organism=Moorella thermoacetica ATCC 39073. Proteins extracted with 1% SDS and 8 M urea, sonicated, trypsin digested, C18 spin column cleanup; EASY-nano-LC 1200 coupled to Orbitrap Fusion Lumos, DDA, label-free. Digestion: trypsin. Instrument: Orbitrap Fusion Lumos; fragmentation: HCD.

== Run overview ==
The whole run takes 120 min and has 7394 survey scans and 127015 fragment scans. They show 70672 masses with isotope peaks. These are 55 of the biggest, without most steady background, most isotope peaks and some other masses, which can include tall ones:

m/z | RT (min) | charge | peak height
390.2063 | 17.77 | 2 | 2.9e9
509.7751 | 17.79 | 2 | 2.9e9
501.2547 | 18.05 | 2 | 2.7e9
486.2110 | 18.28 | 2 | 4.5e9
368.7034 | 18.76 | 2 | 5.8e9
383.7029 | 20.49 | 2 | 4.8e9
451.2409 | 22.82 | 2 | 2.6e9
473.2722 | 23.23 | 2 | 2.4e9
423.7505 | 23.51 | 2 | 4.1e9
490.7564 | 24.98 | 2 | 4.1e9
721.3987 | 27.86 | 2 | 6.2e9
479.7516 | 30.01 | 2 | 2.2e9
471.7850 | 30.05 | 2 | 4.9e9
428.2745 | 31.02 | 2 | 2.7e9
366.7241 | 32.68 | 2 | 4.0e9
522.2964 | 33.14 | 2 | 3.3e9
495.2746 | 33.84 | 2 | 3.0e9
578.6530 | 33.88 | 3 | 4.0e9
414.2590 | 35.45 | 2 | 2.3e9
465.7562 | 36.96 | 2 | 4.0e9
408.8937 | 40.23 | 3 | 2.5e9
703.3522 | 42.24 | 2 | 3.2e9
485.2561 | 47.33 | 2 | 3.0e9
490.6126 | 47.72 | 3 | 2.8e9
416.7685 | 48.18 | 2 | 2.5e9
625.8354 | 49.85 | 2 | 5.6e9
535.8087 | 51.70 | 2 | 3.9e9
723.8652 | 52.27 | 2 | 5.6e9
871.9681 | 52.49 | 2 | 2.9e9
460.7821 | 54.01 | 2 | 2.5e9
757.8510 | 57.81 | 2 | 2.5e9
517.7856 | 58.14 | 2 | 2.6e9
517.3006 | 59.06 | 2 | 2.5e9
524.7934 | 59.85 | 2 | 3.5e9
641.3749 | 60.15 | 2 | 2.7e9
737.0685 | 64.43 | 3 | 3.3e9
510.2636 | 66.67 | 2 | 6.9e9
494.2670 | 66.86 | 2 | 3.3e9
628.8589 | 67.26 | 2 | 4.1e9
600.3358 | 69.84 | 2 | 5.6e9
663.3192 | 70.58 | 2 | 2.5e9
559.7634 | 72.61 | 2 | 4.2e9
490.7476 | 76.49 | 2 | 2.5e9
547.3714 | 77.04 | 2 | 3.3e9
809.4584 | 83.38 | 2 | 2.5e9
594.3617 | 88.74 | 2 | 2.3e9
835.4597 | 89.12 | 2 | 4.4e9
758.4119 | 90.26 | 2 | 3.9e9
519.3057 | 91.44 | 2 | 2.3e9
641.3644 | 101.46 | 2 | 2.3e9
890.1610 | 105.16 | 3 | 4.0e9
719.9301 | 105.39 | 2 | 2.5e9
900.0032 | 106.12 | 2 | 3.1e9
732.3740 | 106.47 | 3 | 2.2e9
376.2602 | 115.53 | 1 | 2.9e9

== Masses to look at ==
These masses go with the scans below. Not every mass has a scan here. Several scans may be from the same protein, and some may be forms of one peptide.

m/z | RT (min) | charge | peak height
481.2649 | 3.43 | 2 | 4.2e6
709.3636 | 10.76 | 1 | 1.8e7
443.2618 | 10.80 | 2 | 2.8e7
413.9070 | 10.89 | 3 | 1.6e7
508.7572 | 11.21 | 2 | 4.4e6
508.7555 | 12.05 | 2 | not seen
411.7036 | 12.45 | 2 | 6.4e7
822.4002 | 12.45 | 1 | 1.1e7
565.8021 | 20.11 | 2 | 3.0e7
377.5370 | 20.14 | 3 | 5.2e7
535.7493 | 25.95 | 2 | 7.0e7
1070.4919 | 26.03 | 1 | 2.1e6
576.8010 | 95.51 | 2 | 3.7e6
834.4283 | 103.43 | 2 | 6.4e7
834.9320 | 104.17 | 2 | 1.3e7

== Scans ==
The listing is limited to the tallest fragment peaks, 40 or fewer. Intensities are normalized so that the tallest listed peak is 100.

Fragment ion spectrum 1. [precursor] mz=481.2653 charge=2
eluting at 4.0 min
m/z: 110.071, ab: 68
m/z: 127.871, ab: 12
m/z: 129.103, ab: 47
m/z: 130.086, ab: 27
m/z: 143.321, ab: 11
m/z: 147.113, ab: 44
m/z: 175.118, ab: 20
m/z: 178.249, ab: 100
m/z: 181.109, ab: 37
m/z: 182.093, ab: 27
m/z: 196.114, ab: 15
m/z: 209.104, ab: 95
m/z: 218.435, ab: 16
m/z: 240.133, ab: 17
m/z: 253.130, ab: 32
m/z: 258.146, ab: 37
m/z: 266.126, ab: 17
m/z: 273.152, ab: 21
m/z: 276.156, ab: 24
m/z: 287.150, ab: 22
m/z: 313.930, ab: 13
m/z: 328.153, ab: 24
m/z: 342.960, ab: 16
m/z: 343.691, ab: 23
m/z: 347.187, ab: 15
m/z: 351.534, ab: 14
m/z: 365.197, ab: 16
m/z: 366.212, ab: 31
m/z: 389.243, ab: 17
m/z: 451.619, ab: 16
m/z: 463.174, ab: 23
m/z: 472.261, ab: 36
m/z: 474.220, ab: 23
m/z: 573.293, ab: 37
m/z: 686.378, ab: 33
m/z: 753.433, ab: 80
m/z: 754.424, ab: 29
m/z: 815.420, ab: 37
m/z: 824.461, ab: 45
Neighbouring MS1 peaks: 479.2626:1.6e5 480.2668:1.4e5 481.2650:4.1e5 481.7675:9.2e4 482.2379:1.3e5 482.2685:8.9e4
Identified fragments: 147.113 -> y1 +K; 276.156 -> y2 +E; 389.243 -> y3 +L; 753.433 -> y6 +HQV; 824.461 -> y7 +A; 209.104 -> b2 +HA; 474.220 -> b4 +HQ; 573.293 -> b5 +V; 287.150 -> b5^2; 686.378 -> b6 +L; 343.691 -> b6^2; 815.420 -> b7 +E; 129.103 -> y1-18; 130.086 -> y1-17; 258.146 -> y2-18; 328.153 -> b3-18; 181.109 -> a2; 472.261 -> p-18^2; 266.126 -> internal HQ; 365.197 -> internal HQV; 110.071 -> H immonium
Peptide call: HAHQVLEK
Reliability: firm
From: Heterodisulfide reductase subunit (Moth_0811, Q2RKB0)

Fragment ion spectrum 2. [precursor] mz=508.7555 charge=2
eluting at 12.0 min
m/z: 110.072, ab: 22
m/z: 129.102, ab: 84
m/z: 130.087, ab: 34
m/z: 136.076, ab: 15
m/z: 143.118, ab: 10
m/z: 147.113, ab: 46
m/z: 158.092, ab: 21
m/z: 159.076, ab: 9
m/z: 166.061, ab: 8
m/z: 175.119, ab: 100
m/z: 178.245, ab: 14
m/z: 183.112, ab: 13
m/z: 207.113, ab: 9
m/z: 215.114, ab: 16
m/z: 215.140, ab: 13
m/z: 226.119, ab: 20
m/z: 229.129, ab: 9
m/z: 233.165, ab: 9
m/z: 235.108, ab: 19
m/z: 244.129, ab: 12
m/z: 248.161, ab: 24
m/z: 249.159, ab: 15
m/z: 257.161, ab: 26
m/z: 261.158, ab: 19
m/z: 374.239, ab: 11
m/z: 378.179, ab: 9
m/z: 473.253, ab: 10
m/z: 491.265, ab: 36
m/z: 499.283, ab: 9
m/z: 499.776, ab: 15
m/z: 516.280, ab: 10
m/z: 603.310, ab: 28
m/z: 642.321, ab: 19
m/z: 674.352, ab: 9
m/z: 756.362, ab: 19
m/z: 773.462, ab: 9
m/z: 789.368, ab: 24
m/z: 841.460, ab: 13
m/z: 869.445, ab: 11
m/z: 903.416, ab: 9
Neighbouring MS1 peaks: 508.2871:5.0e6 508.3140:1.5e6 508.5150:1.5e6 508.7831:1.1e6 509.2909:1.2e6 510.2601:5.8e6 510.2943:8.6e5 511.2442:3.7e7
Identified fragments: 147.113 -> y1 +K; 261.158 -> y3 +GG; 516.280 -> y6 +GPT; 603.310 -> y7 +S; 674.352 -> y8 +A; 789.368 -> y9 +N(deam); 903.416 -> y10 +N; 756.362 -> b8; 129.102 -> y1-18; 130.087 -> y1-17; 244.129 -> y3-17
Peptide call: LNN(deam)ASGPTGGK
Reliability: fair
Other contenders: LN(deam)NASGPTGGK - speculative
From: Heterodisulfide reductase subunit (Moth_0811, Q2RKB0)

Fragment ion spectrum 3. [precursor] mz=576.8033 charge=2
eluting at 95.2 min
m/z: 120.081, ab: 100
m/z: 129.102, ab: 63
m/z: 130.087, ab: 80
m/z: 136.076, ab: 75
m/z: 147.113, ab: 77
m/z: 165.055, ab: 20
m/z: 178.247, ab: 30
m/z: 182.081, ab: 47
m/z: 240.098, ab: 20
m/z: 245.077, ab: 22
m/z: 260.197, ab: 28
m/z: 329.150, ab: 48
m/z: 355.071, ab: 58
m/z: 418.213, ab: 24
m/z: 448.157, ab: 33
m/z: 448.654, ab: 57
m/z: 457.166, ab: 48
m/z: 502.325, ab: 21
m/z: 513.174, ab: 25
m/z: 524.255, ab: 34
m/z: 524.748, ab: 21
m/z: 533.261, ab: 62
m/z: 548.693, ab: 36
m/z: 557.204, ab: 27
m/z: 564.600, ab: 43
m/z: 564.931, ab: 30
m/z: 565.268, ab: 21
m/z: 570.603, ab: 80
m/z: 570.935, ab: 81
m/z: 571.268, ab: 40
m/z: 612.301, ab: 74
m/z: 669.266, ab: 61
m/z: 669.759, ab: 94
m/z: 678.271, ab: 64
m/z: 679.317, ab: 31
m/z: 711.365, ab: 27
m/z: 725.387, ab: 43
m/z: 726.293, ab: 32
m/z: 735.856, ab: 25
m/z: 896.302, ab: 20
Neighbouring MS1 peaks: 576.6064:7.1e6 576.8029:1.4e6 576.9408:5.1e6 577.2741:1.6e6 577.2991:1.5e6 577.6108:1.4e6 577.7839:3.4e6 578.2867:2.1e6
Identified fragments: 182.081 -> y1 +Y; 329.150 -> y2 +F; 612.301 -> b6; 725.387 -> b7 +I; 120.081 -> F immonium; 136.076 -> Y immonium
Peptide call: IPDSQAIVFY
Reliability: fair
From: Heterodisulfide reductase subunit (Moth_0811, Q2RKB0), if the peptide is right

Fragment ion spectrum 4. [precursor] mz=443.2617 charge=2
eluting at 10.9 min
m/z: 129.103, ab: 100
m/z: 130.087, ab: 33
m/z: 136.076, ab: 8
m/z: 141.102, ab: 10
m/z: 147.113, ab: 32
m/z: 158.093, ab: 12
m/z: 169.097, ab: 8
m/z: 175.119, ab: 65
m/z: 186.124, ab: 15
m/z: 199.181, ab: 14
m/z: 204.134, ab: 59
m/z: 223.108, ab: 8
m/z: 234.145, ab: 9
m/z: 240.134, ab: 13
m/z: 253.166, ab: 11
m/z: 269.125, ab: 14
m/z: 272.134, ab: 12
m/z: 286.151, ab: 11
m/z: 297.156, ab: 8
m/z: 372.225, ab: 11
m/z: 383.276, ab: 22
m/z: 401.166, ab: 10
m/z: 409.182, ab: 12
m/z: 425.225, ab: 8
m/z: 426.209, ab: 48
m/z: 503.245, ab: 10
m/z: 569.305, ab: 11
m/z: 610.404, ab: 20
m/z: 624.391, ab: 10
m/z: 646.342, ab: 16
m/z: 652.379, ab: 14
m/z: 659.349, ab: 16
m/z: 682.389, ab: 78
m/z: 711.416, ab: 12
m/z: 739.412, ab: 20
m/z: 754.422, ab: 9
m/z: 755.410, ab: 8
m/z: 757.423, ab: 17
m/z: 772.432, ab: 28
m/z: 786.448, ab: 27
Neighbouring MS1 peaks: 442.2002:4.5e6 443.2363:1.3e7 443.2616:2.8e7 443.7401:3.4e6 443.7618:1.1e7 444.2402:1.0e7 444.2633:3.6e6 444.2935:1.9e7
Identified fragments: 147.113 -> y1 +K; 204.134 -> y2 +G; 503.245 -> y5 +PSD; 659.349 -> y6 +R; 772.432 -> y7 +L; 383.276 -> b3 +ILR; 682.389 -> b6 +PSD; 739.412 -> b7 +G; 129.103 -> y1-18; 130.087 -> y1-17; 186.124 -> y2-18; 754.422 -> y7-18; 755.410 -> y7-17; 199.181 -> a2; 711.416 -> a7
Peptide call: ILRPSDGK
Reliability: firm
From: Heterodisulfide reductase subunit (Moth_0811, Q2RKB0)

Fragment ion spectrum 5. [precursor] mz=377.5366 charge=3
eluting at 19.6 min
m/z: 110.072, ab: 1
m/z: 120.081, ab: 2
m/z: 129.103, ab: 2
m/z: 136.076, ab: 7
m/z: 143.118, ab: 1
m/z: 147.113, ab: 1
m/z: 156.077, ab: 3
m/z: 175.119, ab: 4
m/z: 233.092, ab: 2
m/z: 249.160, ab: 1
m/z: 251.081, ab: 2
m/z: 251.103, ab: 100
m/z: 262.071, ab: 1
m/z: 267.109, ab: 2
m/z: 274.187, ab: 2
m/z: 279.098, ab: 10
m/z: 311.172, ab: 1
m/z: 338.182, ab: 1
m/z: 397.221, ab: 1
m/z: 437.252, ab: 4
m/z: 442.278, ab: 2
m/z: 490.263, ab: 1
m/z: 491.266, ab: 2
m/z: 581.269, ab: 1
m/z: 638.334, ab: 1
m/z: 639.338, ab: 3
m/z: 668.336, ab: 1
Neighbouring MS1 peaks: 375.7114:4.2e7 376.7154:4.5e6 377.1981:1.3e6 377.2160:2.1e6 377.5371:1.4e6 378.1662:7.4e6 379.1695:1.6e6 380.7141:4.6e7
Identified fragments: 175.119 -> y1 +R; 274.187 -> y2 +V; 437.252 -> y3 +Y; 581.269 -> b6; 110.072 -> H immonium; 136.076 -> Y immonium
Peptide call: SVHEGAIYVR
Reliability: good
From: Heterodisulfide reductase subunit (Moth_0811, Q2RKB0)

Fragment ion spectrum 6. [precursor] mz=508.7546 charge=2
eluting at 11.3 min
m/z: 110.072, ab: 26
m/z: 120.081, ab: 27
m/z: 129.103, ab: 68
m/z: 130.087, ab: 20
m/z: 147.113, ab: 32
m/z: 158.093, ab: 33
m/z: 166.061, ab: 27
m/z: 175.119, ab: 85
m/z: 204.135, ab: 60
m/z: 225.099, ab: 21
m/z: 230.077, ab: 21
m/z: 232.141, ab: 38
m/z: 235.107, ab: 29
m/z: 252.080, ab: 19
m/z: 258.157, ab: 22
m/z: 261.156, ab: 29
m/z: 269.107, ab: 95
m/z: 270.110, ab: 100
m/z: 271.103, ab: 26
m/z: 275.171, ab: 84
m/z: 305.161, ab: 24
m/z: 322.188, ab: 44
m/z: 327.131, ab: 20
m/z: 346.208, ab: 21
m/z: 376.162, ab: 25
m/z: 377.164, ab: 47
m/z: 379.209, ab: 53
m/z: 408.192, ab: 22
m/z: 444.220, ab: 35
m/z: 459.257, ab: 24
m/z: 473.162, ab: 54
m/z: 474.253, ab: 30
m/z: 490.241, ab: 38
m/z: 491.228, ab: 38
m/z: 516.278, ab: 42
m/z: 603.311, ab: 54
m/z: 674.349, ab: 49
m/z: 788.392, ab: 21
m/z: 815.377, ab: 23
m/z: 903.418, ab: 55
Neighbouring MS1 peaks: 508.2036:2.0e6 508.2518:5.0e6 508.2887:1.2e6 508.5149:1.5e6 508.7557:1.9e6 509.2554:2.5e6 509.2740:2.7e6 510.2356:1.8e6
Identified fragments: 147.113 -> y1 +K; 204.135 -> y2 +G; 261.156 -> y3 +G; 459.257 -> y5 +PT; 516.278 -> y6 +G; 603.311 -> y7 +S; 674.349 -> y8 +A; 788.392 -> y9 +N; 903.418 -> y10 +N(deam); 129.103 -> y1-18; 130.087 -> y1-17
Peptide call: LN(deam)NASGPTGGK
Reliability: firm
From: Heterodisulfide reductase subunit (Moth_0811, Q2RKB0)

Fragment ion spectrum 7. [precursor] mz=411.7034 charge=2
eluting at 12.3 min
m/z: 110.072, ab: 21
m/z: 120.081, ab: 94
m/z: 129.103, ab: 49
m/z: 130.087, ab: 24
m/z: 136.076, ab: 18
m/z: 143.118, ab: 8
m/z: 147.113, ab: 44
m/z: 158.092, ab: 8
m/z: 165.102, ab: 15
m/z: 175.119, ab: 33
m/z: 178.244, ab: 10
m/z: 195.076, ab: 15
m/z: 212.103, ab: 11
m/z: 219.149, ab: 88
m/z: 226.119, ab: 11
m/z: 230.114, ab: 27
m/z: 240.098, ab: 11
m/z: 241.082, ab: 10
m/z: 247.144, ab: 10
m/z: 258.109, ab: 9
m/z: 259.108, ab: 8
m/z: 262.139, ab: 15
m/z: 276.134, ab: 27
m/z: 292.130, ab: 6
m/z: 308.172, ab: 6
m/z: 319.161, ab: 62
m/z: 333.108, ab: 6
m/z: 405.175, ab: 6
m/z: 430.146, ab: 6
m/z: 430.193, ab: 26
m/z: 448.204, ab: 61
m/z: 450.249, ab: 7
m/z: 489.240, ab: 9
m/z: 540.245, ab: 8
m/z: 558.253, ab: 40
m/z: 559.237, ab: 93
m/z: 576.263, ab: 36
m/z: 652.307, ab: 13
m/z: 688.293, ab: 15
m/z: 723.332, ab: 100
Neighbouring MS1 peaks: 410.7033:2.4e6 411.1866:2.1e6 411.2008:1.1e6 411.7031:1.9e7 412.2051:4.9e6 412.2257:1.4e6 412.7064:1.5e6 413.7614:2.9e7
Identified fragments: 147.113 -> y1 +K; 262.139 -> y2 +D; 319.161 -> y3 +G; 448.204 -> y4 +E; 576.263 -> y5 +Q; 723.332 -> y6 +F; 247.144 -> b2 +VF; 129.103 -> y1-18; 130.087 -> y1-17; 430.193 -> y4-18; 558.253 -> y5-18; 559.237 -> y5-17; 219.149 -> a2; 230.114 -> internal QE-28; 240.098 -> internal QE-18; 258.109 -> internal QE; 276.134 -> internal FQ; 405.175 -> internal FQE; 120.081 -> F immonium
Peptide call: VFQEGDK
Reliability: firm
From: Heterodisulfide reductase subunit (Moth_0811, Q2RKB0)

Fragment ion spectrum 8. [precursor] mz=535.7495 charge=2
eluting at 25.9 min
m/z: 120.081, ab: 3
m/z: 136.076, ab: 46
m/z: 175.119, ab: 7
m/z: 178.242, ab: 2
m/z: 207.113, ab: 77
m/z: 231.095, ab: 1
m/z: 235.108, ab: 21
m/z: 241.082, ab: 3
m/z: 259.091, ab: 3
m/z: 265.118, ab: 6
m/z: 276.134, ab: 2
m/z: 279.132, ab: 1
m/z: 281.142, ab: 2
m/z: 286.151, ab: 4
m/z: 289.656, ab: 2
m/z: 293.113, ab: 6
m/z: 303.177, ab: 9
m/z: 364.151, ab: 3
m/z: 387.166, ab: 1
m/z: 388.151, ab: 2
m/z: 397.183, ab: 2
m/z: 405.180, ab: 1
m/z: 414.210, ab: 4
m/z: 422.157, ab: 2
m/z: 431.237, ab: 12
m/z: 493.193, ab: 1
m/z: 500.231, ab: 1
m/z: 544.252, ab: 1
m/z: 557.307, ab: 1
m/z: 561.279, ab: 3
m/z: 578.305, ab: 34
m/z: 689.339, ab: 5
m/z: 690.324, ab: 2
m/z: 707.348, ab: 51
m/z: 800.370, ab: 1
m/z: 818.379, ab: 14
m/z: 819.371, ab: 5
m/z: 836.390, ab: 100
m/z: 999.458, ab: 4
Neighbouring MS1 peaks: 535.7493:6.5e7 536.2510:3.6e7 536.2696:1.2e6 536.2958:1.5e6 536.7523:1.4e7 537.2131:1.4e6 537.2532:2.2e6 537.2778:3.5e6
Identified fragments: 175.119 -> y1 +R; 303.177 -> y2 +Q; 431.237 -> y3 +Q; 578.305 -> y4 +F; 289.656 -> y4^2; 707.348 -> y5 +E; 836.390 -> y6 +E; 999.458 -> y7 +Y; 500.231 -> y7^2; 235.108 -> b2 +AY; 364.151 -> b3 +E; 493.193 -> b4 +E; 286.151 -> y2-17; 414.210 -> y3-17; 561.279 -> y4-17; 281.142 -> y4-17^2; 689.339 -> y5-18; 690.324 -> y5-17; 818.379 -> y6-18; 819.371 -> y6-17; 207.113 -> a2; 241.082 -> internal EE-18; 259.091 -> internal EE; 265.118 -> internal YE-28; 276.134 -> internal FQ; 293.113 -> internal YE; 387.166 -> internal EFQ-18; 405.180 -> internal EFQ; 422.157 -> internal YEE; 120.081 -> F immonium; 136.076 -> Y immonium
Peptide call: AYEEFQQR
Reliability: firm
From: Heterodisulfide reductase subunit (Moth_0811, Q2RKB0)

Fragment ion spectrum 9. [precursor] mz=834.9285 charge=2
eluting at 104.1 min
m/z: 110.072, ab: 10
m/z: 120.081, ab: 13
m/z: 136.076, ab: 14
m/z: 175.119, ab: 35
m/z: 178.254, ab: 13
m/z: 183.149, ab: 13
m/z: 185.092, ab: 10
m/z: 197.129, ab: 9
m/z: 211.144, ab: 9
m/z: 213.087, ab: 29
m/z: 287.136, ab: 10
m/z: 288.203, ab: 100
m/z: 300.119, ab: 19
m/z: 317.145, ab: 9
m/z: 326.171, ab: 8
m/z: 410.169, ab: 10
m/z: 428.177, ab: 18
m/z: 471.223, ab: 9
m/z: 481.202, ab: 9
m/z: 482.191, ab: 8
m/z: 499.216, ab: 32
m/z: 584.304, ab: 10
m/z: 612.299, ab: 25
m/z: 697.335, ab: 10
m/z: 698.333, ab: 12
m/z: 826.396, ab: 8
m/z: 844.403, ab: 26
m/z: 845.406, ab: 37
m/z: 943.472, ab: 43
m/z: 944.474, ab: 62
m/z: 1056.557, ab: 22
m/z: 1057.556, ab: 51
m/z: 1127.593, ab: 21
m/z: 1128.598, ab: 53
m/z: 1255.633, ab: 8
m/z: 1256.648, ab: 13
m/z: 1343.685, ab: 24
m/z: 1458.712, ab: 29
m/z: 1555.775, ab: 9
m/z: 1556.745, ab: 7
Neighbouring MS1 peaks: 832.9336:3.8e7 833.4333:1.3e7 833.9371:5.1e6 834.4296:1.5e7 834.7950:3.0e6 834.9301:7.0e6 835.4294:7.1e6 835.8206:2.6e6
Identified fragments: 175.119 -> y1 +R; 288.203 -> y2 +I; 697.335 -> y5 +YMD; 844.403 -> y6 +F; 943.472 -> y7 +V; 1056.557 -> y8 +I; 1127.593 -> y9 +A; 211.144 -> b2 +IP; 326.171 -> b3 +D; 612.299 -> b6 +SQA; 826.396 -> y6-18; 183.149 -> a2; 584.304 -> a6; 185.092 -> internal PD-28; 213.087 -> internal PD; 287.136 -> internal SQA; 300.119 -> internal PDS; 428.177 -> internal PDSQ; 499.216 -> internal PDSQA; 120.081 -> F immonium; 136.076 -> Y immonium; 698.333 -> y5+i; 845.406 -> y6+i; 944.474 -> y7+i; 1057.556 -> y8+i; 1128.598 -> y9+i
Peptide call: IPDSQAIVFYMDIR at M+1
Reliability: firm
From: Heterodisulfide reductase subunit (Moth_0811, Q2RKB0)

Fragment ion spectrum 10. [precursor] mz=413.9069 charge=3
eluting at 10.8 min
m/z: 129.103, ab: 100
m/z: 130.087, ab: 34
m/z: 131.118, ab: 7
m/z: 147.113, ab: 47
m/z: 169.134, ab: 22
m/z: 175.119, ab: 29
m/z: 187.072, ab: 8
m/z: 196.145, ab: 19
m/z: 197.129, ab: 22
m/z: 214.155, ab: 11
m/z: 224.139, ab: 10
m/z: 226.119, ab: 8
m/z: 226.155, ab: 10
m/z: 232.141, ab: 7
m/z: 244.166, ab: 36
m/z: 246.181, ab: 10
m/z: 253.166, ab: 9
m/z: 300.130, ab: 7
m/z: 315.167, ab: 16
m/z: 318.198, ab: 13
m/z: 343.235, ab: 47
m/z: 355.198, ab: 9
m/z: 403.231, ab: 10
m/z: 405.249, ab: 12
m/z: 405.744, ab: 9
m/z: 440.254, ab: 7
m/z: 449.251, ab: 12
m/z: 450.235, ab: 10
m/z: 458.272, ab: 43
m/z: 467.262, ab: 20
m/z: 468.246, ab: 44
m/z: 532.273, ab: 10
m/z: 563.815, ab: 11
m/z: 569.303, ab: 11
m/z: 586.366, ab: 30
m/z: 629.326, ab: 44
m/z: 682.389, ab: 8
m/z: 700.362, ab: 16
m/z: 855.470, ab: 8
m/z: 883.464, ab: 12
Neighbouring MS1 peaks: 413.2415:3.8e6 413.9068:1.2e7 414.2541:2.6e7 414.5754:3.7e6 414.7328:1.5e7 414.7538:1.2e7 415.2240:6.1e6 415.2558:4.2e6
Identified fragments: 147.113 -> y1 +K; 244.166 -> y2 +P; 563.815 -> y10^2; 682.389 -> b6; 129.103 -> y1-18; 130.087 -> y1-17; 226.155 -> y2-18; 355.198 -> y3-18
Peptide call: ILRPSDGKEPK
Reliability: good
From: Heterodisulfide reductase subunit (Moth_0811, Q2RKB0)

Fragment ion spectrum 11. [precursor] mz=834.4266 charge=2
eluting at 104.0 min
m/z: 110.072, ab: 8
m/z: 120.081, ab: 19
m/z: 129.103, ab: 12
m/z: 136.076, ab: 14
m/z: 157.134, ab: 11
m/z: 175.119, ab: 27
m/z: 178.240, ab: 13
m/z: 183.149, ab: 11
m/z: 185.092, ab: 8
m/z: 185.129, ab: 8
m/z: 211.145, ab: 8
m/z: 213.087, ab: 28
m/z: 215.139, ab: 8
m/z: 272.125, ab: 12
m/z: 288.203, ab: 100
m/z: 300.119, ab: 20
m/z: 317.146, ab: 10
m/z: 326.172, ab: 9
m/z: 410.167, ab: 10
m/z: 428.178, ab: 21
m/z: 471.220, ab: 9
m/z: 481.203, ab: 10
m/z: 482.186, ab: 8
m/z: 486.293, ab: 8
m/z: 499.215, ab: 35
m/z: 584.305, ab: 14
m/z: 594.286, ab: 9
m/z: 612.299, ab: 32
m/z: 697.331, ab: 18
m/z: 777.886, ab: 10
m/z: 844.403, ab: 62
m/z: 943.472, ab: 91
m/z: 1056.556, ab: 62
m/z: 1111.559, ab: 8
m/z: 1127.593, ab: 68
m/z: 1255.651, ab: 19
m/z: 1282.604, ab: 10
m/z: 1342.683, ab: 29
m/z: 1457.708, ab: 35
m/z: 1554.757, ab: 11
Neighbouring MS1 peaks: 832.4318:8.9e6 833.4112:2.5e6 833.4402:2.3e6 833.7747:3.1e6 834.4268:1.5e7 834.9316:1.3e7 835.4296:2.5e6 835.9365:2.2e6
Identified fragments: 175.119 -> y1 +R; 288.203 -> y2 +I; 697.331 -> y5 +YMD; 844.403 -> y6 +F; 943.472 -> y7 +V; 1056.556 -> y8 +I; 1127.593 -> y9 +A; 1255.651 -> y10 +Q; 1342.683 -> y11 +S; 1457.708 -> y12 +D; 1554.757 -> y13 +P; 777.886 -> y13^2; 211.145 -> b2 +IP; 326.172 -> b3 +D; 612.299 -> b6 +SQA; 594.286 -> b6-18; 183.149 -> a2; 584.305 -> a6; 157.134 -> internal AI-28; 185.092 -> internal PD-28; 185.129 -> internal AI; 213.087 -> internal PD; 300.119 -> internal PDS; 428.178 -> internal PDSQ; 499.215 -> internal PDSQA; 120.081 -> F immonium; 136.076 -> Y immonium
Peptide call: IPDSQAIVFYMDIR
Reliability: firm
From: Heterodisulfide reductase subunit (Moth_0811, Q2RKB0)

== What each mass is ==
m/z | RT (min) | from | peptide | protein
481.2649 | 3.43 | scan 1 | HAHQVLEK | Heterodisulfide reductase subunit (Q2RKB0)
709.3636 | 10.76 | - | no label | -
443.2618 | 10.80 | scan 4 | ILRPSDGK | Heterodisulfide reductase subunit (Q2RKB0)
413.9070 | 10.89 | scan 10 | ILRPSDGKEPK | Heterodisulfide reductase subunit (Q2RKB0)
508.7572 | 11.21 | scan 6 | LN(deam)NASGPTGGK | Heterodisulfide reductase subunit (Q2RKB0)
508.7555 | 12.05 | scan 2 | LNN(deam)ASGPTGGK (site uncertain) | Heterodisulfide reductase subunit (Q2RKB0)
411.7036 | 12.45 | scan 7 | VFQEGDK | Heterodisulfide reductase subunit (Q2RKB0)
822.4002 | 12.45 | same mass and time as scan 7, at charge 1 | VFQEGDK | Heterodisulfide reductase subunit (Q2RKB0)
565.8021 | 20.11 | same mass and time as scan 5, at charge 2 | SVHEGAIYVR | Heterodisulfide reductase subunit (Q2RKB0)
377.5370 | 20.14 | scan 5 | SVHEGAIYVR | Heterodisulfide reductase subunit (Q2RKB0)
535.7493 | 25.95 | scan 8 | AYEEFQQR | Heterodisulfide reductase subunit (Q2RKB0)
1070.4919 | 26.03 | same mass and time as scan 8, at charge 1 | AYEEFQQR | Heterodisulfide reductase subunit (Q2RKB0)
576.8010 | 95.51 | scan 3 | IPDSQAIVFY (uncertain) | Heterodisulfide reductase subunit (Q2RKB0), if the peptide is right
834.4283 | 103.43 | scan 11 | IPDSQAIVFYMDIR | Heterodisulfide reductase subunit (Q2RKB0)
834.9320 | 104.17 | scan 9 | IPDSQAIVFYMDIR at M+1 | Heterodisulfide reductase subunit (Q2RKB0)

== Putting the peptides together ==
- Scans 1, 2, 4, 5, 6, 7, 8, 9, 10 and 11: 8 peptides of Heterodisulfide reductase subunit (Moth_0811, Q2RKB0). These scans cover residues 362-383, 414-435, 440-457 and 463-469 of its 660 residues. Scan 3 may belong here too.